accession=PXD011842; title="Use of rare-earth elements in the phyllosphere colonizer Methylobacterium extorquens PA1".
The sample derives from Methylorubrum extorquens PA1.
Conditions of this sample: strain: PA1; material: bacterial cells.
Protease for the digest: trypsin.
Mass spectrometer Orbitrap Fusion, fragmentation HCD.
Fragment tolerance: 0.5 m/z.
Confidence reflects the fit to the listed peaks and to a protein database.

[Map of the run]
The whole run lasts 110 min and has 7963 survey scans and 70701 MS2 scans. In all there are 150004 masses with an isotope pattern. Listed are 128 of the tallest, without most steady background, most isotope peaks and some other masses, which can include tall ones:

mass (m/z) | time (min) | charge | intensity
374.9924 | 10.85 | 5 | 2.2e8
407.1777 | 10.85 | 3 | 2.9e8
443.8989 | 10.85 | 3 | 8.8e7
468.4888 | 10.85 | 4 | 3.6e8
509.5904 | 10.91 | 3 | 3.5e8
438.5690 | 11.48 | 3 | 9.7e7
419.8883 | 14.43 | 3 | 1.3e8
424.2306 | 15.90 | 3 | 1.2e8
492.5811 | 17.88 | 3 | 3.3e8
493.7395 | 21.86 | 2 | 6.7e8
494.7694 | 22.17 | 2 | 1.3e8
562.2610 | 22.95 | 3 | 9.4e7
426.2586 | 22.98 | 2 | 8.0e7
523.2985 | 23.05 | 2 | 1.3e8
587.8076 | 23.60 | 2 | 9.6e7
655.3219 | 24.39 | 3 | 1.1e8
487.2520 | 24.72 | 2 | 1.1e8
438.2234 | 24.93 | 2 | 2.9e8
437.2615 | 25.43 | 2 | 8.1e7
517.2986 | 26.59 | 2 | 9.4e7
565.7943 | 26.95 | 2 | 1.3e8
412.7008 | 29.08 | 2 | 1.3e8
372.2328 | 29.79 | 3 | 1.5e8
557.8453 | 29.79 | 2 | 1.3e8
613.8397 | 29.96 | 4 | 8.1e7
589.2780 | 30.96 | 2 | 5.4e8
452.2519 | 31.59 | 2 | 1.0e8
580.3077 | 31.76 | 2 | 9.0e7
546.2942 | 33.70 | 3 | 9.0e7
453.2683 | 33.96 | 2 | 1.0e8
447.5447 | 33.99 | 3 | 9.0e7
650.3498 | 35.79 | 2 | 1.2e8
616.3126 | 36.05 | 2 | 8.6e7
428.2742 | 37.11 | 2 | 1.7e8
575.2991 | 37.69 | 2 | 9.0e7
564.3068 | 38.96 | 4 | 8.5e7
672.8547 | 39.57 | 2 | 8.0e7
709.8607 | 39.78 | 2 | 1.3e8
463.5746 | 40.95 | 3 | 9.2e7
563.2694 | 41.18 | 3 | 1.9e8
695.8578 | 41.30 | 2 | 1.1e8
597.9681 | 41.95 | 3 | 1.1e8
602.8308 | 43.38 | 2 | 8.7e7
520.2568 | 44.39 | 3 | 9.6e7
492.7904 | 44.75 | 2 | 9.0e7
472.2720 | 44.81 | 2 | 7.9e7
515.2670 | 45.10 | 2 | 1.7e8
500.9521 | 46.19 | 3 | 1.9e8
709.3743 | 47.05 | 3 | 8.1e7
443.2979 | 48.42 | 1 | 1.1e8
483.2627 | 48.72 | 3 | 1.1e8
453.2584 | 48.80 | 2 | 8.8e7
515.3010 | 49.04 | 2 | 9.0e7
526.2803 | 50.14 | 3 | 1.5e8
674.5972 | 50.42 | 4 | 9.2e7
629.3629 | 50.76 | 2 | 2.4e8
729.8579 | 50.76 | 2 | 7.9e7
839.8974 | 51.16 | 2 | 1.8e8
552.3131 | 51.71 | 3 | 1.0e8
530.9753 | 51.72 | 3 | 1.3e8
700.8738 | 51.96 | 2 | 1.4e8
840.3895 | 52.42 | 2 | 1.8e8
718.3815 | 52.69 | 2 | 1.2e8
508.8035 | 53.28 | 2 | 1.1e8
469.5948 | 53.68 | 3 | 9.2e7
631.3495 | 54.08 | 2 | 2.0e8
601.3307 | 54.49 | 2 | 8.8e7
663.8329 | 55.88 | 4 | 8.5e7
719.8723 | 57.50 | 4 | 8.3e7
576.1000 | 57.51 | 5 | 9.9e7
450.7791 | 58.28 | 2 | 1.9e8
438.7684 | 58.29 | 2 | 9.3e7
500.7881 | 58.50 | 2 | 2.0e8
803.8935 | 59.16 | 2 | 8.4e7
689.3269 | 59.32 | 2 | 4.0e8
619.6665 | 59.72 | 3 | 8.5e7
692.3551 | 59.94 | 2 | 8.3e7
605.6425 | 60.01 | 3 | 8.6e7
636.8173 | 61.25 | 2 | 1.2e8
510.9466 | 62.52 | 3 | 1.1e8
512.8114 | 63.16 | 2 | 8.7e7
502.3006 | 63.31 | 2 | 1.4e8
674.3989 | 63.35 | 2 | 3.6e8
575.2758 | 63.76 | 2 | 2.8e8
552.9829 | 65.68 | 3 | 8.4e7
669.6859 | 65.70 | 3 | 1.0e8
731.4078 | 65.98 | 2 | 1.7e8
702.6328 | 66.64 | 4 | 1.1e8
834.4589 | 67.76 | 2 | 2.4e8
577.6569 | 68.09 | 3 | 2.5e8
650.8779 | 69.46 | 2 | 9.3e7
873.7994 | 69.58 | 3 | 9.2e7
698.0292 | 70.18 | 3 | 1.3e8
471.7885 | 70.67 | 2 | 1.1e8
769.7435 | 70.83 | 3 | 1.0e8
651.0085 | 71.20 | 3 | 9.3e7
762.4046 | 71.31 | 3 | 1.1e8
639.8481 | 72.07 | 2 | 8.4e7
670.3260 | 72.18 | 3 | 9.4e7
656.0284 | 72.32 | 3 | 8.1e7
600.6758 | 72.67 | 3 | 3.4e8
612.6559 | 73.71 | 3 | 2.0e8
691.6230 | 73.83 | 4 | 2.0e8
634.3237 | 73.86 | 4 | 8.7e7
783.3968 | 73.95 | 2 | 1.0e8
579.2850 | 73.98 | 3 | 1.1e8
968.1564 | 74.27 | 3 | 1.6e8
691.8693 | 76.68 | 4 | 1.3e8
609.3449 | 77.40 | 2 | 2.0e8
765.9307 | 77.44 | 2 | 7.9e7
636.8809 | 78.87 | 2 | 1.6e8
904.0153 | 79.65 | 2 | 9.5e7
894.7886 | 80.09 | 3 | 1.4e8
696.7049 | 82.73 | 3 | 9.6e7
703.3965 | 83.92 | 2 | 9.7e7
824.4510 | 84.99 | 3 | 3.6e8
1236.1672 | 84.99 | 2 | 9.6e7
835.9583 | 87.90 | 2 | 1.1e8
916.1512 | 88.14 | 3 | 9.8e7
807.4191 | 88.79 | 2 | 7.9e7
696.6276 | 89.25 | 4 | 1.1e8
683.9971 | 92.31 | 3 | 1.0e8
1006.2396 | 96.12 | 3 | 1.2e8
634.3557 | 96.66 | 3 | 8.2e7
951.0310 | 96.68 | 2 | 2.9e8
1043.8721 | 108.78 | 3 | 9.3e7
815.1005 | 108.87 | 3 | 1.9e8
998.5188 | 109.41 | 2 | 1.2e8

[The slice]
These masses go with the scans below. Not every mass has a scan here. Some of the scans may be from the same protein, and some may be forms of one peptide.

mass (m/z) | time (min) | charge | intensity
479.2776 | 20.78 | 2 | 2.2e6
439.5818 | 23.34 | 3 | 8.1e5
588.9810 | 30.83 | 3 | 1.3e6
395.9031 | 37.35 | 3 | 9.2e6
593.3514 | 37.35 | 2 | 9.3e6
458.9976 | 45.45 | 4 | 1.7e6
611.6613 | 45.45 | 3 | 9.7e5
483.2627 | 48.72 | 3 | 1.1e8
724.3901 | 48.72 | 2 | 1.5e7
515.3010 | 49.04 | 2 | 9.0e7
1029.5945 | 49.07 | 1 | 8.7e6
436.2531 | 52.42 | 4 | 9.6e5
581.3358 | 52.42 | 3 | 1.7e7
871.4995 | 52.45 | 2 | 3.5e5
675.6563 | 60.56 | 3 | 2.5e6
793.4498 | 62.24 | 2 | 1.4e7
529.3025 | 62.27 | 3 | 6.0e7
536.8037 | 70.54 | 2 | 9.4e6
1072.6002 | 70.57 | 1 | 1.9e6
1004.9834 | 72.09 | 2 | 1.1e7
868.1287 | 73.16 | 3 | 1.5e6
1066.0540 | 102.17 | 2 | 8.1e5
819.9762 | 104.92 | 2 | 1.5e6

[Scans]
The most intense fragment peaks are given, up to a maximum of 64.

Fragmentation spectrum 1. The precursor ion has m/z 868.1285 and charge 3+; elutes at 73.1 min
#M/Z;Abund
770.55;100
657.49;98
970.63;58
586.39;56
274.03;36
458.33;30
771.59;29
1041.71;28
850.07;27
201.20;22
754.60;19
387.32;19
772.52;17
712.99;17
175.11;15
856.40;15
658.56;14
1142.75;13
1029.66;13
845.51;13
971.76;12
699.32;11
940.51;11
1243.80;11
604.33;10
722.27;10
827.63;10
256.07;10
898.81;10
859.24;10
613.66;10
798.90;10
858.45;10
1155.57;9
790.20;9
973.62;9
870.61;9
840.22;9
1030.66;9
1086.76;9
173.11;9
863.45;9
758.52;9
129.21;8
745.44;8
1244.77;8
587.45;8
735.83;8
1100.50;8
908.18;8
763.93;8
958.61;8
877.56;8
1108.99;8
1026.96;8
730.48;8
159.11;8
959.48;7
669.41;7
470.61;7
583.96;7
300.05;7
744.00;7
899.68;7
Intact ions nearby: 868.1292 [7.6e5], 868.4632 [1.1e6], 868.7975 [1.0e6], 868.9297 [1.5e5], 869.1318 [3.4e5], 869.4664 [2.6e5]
Assignment: EVASKTNDIAGDGTTTATVLAQAIVR (about even, 50%) or EVASKTNDLAGDGTTTATVLAQAIVR (about even, 50%)
Mass alone cannot separate the I and L versions.
Fragment annotation (best match):
175.11 y1
201.20 a2
387.32 y3
458.33 y4
586.39 y5
587.45 y5 isotope
657.49 y6
658.56 y6 isotope
730.48 b7
770.55 y7
771.59 y7 isotope
845.51 b8
858.45 b18-H2O^2+
870.61 y18-H2O^2+
908.18 b19-H2O^2+
940.51 b9-H2O
958.61 b9
970.63 y9
971.76 y9 isotope
973.62 b20^2+
1029.66 b10
1030.66 b10 isotope
1041.71 y10
1142.75 y11
1243.80 y12
1244.77 y12 isotope

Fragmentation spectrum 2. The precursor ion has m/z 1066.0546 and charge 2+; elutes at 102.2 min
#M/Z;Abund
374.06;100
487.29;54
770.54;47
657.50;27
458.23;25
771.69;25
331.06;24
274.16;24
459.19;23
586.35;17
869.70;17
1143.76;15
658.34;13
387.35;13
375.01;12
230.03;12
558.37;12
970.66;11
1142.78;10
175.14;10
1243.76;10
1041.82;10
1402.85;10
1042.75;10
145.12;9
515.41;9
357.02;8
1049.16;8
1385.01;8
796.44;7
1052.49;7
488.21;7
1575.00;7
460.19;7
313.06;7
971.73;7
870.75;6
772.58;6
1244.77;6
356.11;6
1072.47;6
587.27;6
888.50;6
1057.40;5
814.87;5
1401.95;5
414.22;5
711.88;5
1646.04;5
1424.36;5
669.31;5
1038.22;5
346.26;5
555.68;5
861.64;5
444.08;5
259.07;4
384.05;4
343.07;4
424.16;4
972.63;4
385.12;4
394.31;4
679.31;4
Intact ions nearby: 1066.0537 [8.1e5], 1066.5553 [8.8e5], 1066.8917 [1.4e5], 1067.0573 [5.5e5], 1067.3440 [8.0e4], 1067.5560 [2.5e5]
Assignment: [+43.0058]-TNDIAGDGTTTATVLAQAIVR (about even, 45%) or [+43.0058]-TNDLAGDGTTTATVLAQAIVR (about even, 45%)
Mass alone cannot separate the I and L versions.
Fragment annotation (best match):
145.12 b1
175.14 y1
259.07 b2
274.16 y2
346.26 a3
356.11 b3-H2O
357.02 b3-NH3
374.06 b3
375.01 b3 isotope
387.35 y3
458.23 y4
487.29 b4
488.21 b4 isotope
558.37 b5
586.35 y5
657.50 y6
658.34 y6 isotope
770.54 y7
771.69 y7 isotope
869.70 y8
870.75 y8 isotope
888.50 b9
970.66 y9
971.73 y9 isotope
1041.82 y10
1072.47 b11-H2O
1142.78 y11
1243.76 y12
1244.77 y12 isotope
1401.95 y14

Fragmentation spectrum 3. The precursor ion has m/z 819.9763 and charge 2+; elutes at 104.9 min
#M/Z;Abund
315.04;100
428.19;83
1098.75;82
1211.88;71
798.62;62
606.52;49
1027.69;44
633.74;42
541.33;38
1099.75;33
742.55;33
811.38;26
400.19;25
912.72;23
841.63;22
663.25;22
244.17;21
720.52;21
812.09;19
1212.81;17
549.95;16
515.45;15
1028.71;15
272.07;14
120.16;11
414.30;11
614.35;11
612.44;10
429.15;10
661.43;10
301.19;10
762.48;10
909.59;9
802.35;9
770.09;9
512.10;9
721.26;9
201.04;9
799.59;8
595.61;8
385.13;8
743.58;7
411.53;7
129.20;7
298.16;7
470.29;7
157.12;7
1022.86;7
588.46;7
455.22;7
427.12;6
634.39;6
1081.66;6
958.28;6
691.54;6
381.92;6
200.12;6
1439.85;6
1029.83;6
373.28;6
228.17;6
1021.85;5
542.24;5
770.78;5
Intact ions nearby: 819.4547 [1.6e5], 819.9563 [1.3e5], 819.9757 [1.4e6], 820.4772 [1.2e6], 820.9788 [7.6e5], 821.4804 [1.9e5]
Assignment: [+43.0058]-GVDILADAVKVTLGPK (highly likely, 90%)
Fragment annotation:
129.20 y1-H2O
200.12 b2
244.17 y2
298.16 b3-NH3
301.19 y3
315.04 b3
400.19 a4
414.30 y4
428.19 b4
429.15 b4 isotope
515.45 y5
541.33 b5
542.24 b5 isotope
549.95 y11^2+
606.52 y12^2+
612.44 b6
614.35 y6
663.25 y13^2+
720.52 y14^2+
742.55 y7
743.58 y7 isotope
770.09 y15^2+
798.62 b8
799.59 b8 isotope
811.38 precursor-H2O^2+
841.63 y8
912.72 y9
1027.69 y10
1028.71 y10 isotope
1081.66 y11-NH3
1098.75 y11
1099.75 y11 isotope
1211.88 y12
1212.81 y12 isotope
1439.85 y14

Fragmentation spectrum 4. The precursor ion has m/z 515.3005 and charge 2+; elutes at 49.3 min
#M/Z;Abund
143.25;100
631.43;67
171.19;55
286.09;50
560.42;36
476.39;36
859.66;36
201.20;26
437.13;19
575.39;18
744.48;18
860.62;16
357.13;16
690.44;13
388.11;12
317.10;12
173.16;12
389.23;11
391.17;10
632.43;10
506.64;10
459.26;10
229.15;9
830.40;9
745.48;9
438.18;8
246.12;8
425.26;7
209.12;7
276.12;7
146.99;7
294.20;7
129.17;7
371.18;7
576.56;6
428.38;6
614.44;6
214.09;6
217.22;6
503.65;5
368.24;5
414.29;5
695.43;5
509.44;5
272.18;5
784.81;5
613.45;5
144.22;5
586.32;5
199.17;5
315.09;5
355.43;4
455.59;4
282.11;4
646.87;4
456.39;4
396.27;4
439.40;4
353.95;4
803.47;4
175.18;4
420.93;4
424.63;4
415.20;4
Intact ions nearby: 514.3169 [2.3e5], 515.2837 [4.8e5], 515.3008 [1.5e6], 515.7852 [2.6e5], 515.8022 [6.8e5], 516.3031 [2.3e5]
Assignment: GIDLATAAAVK (almost certain, 99%)
Fragment annotation:
129.17 y1-H2O
143.25 a2
146.99 y1
171.19 b2
229.15 y2-NH3
246.12 y2
286.09 b3
317.10 y3
388.11 y4
459.26 y5
506.64 precursor-H2O^2+
560.42 y6
613.45 y7-H2O
631.43 y7
632.43 y7 isotope
695.43 b8-H2O
744.48 y8
745.48 y8 isotope
859.66 y9
860.62 y9 isotope

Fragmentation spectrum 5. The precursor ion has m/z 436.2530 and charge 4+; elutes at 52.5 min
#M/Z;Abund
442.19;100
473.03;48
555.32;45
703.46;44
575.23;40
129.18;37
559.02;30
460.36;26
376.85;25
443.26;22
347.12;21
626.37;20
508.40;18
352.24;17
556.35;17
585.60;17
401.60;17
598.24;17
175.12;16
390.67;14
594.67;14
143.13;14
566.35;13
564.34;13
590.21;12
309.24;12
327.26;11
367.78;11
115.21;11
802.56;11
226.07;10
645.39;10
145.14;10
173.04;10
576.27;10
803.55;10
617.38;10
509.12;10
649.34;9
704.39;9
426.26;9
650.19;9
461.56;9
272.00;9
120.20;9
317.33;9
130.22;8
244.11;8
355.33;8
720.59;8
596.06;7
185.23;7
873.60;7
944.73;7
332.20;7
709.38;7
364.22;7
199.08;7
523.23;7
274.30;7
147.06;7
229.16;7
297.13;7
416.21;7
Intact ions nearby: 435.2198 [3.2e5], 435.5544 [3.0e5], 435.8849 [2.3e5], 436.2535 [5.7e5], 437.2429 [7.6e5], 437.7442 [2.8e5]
Assignment: RGIDLATAAAVKDITAR (almost certain, 99%)
Fragment annotation:
129.18 a1
175.12 y1
229.16 y2-NH3
309.24 b3-H2O
327.26 b3
347.12 y3
352.24 y6^2+
364.22 b7^2+
426.26 b9-H2O^2+
442.19 b4
460.36 y4
461.56 y4 isotope
473.03 y9^2+
508.40 y10^2+
555.32 b5
556.35 b5 isotope
559.02 y11^2+
575.23 y5
576.27 y5 isotope
594.67 y12^2+
626.37 b6
703.46 y6
704.39 y6 isotope
709.38 b7-H2O
802.56 y7
873.60 y8
944.73 y9

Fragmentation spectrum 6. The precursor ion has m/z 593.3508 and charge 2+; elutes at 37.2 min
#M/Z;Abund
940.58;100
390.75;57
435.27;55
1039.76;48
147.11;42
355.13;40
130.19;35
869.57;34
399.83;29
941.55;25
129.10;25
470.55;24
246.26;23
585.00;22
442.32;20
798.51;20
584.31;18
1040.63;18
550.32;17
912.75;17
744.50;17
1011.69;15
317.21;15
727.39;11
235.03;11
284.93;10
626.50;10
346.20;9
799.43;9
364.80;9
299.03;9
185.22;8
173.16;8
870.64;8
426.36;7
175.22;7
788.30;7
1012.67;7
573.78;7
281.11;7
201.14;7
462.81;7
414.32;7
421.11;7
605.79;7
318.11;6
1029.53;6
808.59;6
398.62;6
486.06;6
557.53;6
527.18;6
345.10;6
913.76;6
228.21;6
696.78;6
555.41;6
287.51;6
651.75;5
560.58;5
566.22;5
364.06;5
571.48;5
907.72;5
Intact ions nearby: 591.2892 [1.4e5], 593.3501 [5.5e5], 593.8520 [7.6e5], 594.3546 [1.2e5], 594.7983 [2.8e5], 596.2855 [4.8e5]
Against scan 4, the neutral mass is about 156.10 Da heavier. The peaks in common include scan 4's y1, y2, y3 and y8. Moved by the same mass: scan 4's b3 to 442.32 (b4 here).
Assignment: RGIDLATAAAVK (almost certain, 99%)
Fragment annotation:
129.10 a1 or y1-H2O
130.19 y1-NH3
147.11 y1
228.21 y2-H2O
246.26 y2
317.21 y3
399.83 b8^2+
414.32 a4
435.27 b9^2+
442.32 b4
555.41 b5
584.31 precursor-H2O^2+
626.50 b6
727.39 b7
744.50 y8
798.51 b8
799.43 b8 isotope
869.57 b9
870.64 b9 isotope
940.58 b10
941.55 b10 isotope
1011.69 y11-H2O or a11
1039.76 b11
1040.63 b11 isotope

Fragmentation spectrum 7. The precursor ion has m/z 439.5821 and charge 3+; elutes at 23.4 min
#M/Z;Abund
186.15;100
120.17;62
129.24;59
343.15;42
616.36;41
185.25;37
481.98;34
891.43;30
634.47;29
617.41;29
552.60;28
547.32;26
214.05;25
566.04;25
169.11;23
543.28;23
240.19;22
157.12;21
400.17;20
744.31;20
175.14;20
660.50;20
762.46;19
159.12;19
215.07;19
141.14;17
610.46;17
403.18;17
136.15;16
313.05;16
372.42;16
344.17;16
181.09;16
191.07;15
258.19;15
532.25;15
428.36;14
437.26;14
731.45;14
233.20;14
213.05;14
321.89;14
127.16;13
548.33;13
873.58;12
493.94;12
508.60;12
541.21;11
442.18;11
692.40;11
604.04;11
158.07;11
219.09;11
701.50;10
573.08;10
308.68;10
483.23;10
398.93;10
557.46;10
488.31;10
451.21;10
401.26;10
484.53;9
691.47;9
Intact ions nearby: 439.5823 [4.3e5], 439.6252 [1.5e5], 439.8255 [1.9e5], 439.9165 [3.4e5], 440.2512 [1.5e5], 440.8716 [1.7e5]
Assignment: NVVIEKSFGAPR (almost certain, 99%)
Fragment annotation:
120.17 F immonium
157.12 y1-H2O or b3^2+
175.14 y1
186.15 a2
214.05 b2
343.15 y3
400.17 y4
547.32 y5
552.60 y10^2+
762.46 y7
891.43 y8

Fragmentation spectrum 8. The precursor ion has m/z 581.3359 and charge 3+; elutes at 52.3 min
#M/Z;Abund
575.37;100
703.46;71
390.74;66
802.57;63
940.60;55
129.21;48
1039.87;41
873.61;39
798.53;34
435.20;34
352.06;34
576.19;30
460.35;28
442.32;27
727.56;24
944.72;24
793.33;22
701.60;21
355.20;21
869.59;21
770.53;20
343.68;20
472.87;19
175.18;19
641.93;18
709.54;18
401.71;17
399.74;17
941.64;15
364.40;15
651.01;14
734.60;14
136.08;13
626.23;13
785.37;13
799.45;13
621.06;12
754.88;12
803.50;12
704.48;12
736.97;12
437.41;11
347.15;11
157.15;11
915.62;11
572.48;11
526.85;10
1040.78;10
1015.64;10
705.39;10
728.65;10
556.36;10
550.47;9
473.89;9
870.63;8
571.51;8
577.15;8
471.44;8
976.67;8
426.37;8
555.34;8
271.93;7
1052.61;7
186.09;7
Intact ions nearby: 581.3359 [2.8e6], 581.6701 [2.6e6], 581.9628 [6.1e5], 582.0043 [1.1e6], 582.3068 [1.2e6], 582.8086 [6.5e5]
Same neutral mass as scan 5, at another charge and at about the same time. Recurring here: that scan's y1, y3, y4, y5, y6, y7, y8 and y9.
Assignment: RGIDLATAAAVKDITAR (almost certain, 99%)
Fragment annotation:
129.21 a1
157.15 y1-H2O
175.18 y1
186.09 a2
347.15 y3
364.40 b7^2+
399.74 b8^2+
426.37 b9-H2O^2+
435.20 b9^2+
437.41 y8^2+
442.32 b4
460.35 y4
472.87 y9^2+ or y14^3+
555.34 b5
575.37 y5
576.19 y5 isotope
641.93 b13^2+ or y13-H2O^2+
651.01 y13^2+
703.46 y6
704.48 y6 isotope
709.54 b7-H2O
727.56 b7
728.65 b7 isotope
798.53 b8
799.45 b8 isotope
802.57 y7
803.50 y7 isotope
869.59 b9
870.63 b9 isotope
873.61 y8
940.60 b10
941.64 b10 isotope
944.72 y9
1015.64 y10

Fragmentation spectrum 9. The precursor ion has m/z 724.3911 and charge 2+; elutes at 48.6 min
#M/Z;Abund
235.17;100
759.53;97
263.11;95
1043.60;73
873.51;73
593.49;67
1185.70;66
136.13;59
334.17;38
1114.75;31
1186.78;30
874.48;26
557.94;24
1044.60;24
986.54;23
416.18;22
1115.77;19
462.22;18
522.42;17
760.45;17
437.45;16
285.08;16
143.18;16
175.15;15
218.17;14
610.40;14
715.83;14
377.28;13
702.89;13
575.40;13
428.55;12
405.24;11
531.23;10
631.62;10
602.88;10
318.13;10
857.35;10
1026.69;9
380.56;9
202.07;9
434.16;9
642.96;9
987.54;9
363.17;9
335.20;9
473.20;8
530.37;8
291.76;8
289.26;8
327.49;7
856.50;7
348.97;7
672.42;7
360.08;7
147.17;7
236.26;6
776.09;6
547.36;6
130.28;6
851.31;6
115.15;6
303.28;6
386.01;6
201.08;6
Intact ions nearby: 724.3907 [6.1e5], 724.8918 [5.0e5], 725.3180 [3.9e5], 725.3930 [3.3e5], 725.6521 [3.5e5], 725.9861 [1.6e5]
Assignment: YVAAGINPMDLKR (almost certain, 99%)
Fragment annotation:
175.15 y1
235.17 a2
263.11 b2
303.28 y2
334.17 b3
377.28 a4
405.24 b4
416.18 y3
437.45 y7^2+
462.22 b5
522.42 y9^2+
531.23 y4
547.36 a6
557.94 y10^2+
575.40 b6
593.49 y11^2+
642.96 y12^2+
672.42 b7-NH3
759.53 y6
760.45 y6 isotope
856.50 y7-NH3
873.51 y7
874.48 y7 isotope
986.54 y8
987.54 y8 isotope
1043.60 y9
1044.60 y9 isotope
1114.75 y10
1115.77 y10 isotope
1185.70 y11
1186.78 y11 isotope

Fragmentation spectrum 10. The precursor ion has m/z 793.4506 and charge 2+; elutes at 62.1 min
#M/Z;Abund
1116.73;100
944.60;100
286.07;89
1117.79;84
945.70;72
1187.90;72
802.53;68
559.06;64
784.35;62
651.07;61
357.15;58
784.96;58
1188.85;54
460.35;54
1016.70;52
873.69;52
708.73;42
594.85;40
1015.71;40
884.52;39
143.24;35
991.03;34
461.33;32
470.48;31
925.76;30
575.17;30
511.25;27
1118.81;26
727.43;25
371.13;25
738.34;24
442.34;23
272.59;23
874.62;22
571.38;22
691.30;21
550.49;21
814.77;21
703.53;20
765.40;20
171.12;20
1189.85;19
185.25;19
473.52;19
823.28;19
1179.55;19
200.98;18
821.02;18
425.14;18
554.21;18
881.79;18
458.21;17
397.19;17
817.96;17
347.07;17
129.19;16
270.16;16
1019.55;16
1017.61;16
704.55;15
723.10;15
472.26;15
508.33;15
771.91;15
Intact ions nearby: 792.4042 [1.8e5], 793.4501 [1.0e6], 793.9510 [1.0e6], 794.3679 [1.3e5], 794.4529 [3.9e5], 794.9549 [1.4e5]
Against scan 5, the neutral mass is about 156.10 Da lighter. Shared peaks include scan 5's y4, y5, y6, y7, y8, y9, y10^2+ and y11^2+. Shifted by that mass: that scan's b3 to 171.12 (b2 here), b4 to 286.07 (b3 here), b6 to 470.48 (b5 here).
Assignment: GIDLATAAAVKDITAR (almost certain, 99%)
Fragment annotation:
143.24 a2
171.12 b2
286.07 b3
347.07 y3
442.34 a5 or y4-H2O
460.35 y4
470.48 b5
508.33 y10^2+
559.06 y11^2+
571.38 b6
575.17 y5
651.07 y13^2+
703.53 y6
708.73 y14^2+
802.53 y7
873.69 y8
874.62 y8 isotope
944.60 y9
945.70 y9 isotope
1015.71 y10
1116.73 y11
1117.79 y11 isotope
1187.90 y12
1188.85 y12 isotope

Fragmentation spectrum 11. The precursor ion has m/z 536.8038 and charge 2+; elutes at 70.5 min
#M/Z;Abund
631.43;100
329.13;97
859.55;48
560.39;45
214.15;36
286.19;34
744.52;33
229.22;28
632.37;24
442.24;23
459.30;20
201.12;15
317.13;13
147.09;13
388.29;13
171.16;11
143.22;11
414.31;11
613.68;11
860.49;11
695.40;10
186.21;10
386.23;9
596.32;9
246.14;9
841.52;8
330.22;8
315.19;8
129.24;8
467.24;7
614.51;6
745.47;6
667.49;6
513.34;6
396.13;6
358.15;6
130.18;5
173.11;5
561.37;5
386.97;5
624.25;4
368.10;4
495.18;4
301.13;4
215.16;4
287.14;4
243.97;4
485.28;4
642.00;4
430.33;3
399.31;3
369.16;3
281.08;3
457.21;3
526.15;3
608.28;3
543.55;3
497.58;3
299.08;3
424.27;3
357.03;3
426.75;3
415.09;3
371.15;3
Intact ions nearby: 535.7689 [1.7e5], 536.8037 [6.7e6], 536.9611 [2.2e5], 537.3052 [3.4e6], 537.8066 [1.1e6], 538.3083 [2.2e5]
Compared with scan 4, the neutral mass is about 43.01 Da heavier. Shared peaks include that scan's y2, y3, y4, y5, y6, y7, y8 and y9. Shifted by that mass: scan 4's b2 to 214.15, b3 to 329.13.
Assignment: [+43.0058]-GIDLATAAAVK (highly likely, 85%)
Fragment annotation:
147.09 y1
186.21 a2
214.15 b2
229.22 y2-NH3
246.14 y2
301.13 a3
317.13 y3
329.13 b3
371.15 y4-NH3
388.29 y4
414.31 a4
424.27 b4-H2O
430.33 y9^2+
442.24 b4
459.30 y5
485.28 a5
495.18 b5-H2O
513.34 b5
560.39 y6
561.37 y6 isotope
596.32 b6-H2O
631.43 y7
632.37 y7 isotope
744.52 y8
745.47 y8 isotope
841.52 y9-H2O
859.55 y9
860.49 y9 isotope

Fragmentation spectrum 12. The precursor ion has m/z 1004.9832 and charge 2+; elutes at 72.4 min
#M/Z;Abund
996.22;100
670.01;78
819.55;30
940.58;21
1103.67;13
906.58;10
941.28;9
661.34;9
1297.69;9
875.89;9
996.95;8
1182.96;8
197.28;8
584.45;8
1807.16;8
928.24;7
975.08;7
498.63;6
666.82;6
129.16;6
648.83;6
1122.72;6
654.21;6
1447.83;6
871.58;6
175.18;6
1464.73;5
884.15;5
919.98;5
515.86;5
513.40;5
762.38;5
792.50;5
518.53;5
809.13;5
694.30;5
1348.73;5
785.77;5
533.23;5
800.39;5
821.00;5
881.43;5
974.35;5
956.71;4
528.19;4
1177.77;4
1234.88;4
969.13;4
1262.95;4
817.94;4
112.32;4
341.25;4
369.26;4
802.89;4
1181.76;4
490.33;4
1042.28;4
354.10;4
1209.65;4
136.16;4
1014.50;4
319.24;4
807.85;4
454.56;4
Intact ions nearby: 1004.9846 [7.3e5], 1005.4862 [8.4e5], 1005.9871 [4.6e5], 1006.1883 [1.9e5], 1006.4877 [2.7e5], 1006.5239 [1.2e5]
Assignment: EIELADRFENMGAQMVR (almost certain, 99%)
Fragment annotation:
175.18 y1
354.10 b3-H2O
518.53 y9^2+
533.23 y4
661.34 y6
670.01 y11^2+
792.50 y7
819.55 y14^2+
884.15 y15^2+
906.58 y8
940.58 y16^2+
956.71 b8-H2O
996.22 precursor-H2O^2+
996.95 precursor-NH3^2+
1103.67 b9
1182.96 y10
1348.73 b11

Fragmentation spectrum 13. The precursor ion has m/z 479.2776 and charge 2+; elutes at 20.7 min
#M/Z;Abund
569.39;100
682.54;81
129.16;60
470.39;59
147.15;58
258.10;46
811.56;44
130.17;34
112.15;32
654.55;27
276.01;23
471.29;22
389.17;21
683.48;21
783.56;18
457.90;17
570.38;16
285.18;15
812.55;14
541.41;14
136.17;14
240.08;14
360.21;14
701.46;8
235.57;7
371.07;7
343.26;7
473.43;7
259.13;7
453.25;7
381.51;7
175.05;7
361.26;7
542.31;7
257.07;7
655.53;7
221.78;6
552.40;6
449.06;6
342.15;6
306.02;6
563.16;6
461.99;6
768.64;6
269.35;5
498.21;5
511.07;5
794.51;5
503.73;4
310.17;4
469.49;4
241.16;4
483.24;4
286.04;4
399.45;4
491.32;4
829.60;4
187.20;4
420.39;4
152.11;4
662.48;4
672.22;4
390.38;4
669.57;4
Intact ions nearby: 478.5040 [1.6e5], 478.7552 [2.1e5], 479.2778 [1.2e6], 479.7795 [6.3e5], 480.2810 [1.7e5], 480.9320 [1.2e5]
Assignment: [+43.0058]-GRNVVIEK (highly likely, 85%)
Fragment annotation:
129.16 y1-H2O
147.15 y1
240.08 b2-NH3
257.07 b2
276.01 y2
285.18 b5^2+ or y5-H2O^2+
343.26 a3
389.17 y3
453.25 b4-NH3
541.41 a5
552.40 b5-NH3
569.39 b5
570.38 b5 isotope
654.55 a6
682.54 b6
683.48 b6 isotope
701.46 y6
783.56 a7
794.51 b7-NH3
811.56 b7
812.55 b7 isotope

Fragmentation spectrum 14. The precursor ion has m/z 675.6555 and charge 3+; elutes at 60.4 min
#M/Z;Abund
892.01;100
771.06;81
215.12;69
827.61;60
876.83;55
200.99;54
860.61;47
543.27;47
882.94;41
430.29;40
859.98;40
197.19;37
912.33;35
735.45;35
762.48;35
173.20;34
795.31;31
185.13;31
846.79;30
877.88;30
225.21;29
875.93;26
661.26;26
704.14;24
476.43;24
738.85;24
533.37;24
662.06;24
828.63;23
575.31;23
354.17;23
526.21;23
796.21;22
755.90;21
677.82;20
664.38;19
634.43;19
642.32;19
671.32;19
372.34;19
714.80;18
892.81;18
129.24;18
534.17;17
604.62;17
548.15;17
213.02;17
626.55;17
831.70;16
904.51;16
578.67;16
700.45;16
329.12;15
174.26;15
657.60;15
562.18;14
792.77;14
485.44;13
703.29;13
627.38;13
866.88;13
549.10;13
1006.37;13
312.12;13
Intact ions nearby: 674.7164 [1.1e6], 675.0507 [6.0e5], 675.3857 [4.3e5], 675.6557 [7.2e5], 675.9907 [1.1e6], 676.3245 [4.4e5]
Compared with scan 12, the neutral mass is about 15.99 Da heavier. Shared peaks include scan 12's y4 and y6. Moved by the same mass, divided by the ion's charge: that scan's y9^2+ to 526.21, y11^2+ to 677.82, y14^2+ to 827.61, y15^2+ to 892.01.
Assignment: EIELADRFENM[+15.9949]GAQMVR (highly likely, 90%) or EIELADRFENMGAQM[+15.9949]VR (less likely, 5%)
Localization is not certain.
Fragment annotation (best match):
215.12 a2
225.21 b2-H2O
354.17 b3-H2O
372.34 b3
485.44 b4
526.21 y9^2+
533.37 y4
661.26 y6
671.32 b6
677.82 y11^2+
735.45 y12^2+
771.06 y13^2+
827.61 y14^2+
876.83 b15^2+
892.01 y15^2+

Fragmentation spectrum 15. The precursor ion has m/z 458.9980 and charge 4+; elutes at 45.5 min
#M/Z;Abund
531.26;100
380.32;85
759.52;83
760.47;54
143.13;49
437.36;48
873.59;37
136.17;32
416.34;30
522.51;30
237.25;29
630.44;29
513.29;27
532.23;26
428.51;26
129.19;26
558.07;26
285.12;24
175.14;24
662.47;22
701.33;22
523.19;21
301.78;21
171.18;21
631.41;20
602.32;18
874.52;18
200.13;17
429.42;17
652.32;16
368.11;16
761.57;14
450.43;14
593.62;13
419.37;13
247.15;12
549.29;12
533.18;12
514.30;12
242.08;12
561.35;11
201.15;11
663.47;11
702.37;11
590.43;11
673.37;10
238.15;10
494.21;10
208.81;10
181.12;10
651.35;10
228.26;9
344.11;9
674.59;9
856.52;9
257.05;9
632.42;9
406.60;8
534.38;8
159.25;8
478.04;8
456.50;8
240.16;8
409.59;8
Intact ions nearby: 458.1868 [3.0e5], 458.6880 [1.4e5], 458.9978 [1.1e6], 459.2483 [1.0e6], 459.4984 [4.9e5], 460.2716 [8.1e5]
Compared with scan 9, the neutral mass is about 385.20 Da heavier. Shared peaks include scan 9's y3, y4, y6, y7, y7^2+, y9^2+, y10^2+ and y11^2+.
Assignment: EGAKYVAAGINPMDLKR (almost certain, 99%)
Fragment annotation:
136.17 Y immonium
175.14 y1
240.16 b3-H2O
380.32 y6^2+
416.34 y3
437.36 y7^2+
522.51 y9^2+
531.26 y4
532.23 y4 isotope
549.29 b5
558.07 y10^2+
593.62 y11^2+
662.47 y5
663.47 y5 isotope
759.52 y6
856.52 y7-NH3
873.59 y7
874.52 y7 isotope

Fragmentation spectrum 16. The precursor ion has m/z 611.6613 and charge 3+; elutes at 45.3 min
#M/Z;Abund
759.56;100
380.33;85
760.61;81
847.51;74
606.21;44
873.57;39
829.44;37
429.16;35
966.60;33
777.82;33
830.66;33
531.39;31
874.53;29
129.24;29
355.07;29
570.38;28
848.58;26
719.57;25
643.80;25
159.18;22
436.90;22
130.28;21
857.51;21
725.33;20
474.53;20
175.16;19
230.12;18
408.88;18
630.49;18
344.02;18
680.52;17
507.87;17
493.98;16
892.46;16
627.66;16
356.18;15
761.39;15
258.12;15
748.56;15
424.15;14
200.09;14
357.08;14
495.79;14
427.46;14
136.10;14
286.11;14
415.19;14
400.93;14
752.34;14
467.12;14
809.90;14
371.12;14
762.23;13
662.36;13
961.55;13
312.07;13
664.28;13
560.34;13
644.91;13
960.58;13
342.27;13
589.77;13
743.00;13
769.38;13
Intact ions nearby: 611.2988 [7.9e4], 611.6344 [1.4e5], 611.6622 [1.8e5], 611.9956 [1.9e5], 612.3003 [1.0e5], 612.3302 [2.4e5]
The same neutral mass as scan 15, in a different charge state and at about the same time. Recurring here: scan 15's y1, y4, y5, y6, y6^2+ and y7.
Assignment: EGAKYVAAGINPMDLKR (almost certain, 99%)
Fragment annotation:
136.10 Y immonium
159.18 a2
175.16 y1
230.12 a3
258.12 b3
380.33 y6^2+
429.16 y12^3+
493.98 y8^2+
531.39 y4
662.36 y5
719.57 b7
759.56 y6
847.51 b9
848.58 b9 isotope
873.57 y7
960.58 b10

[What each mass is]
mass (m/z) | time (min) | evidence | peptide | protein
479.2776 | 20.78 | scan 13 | [+43.0058]-GRNVVIEK | groEL
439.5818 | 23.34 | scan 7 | NVVIEKSFGAPR | groEL
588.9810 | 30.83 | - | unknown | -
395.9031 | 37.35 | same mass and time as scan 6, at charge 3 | RGIDLATAAAVK | groEL
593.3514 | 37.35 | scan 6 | RGIDLATAAAVK | groEL
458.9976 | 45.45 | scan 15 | EGAKYVAAGINPMDLKR | groEL
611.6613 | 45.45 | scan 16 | EGAKYVAAGINPMDLKR | groEL
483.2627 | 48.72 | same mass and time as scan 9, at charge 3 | YVAAGINPMDLKR | groEL
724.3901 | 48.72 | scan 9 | YVAAGINPMDLKR | groEL
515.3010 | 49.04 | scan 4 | GIDLATAAAVK | groEL
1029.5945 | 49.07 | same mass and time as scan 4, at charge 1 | GIDLATAAAVK | groEL
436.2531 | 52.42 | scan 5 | RGIDLATAAAVKDITAR | groEL
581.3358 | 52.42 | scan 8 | RGIDLATAAAVKDITAR | groEL
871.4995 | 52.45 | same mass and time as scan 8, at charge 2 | RGIDLATAAAVKDITAR | groEL
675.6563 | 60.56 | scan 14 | EIELADRFENM[+15.9949]GAQMVR (site uncertain) | groEL
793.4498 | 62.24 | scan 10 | GIDLATAAAVKDITAR | groEL
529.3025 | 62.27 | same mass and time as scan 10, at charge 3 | GIDLATAAAVKDITAR | groEL
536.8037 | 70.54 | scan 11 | [+43.0058]-GIDLATAAAVK | groEL
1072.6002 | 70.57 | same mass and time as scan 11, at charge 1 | [+43.0058]-GIDLATAAAVK | groEL
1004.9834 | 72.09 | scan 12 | EIELADRFENMGAQMVR | groEL
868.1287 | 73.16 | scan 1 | EVASKTNDIAGDGTTTATVLAQAIVR (I or L uncertain) | groEL
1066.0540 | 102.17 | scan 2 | [+43.0058]-TNDIAGDGTTTATVLAQAIVR (I or L uncertain) | groEL
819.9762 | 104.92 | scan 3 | [+43.0058]-GVDILADAVKVTLGPK | groEL

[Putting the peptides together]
- Scans 1, 2, 3, 4, 5, 6, 7, 8, 9, 10, 11, 12, 13, 14, 15 and 16: 12 peptides of Chaperonin GroEL (groEL, A0A1S1NYT7, Methylorubrum extorquens). These scans cover residues 19-48 and 59-134 of its 546 residues.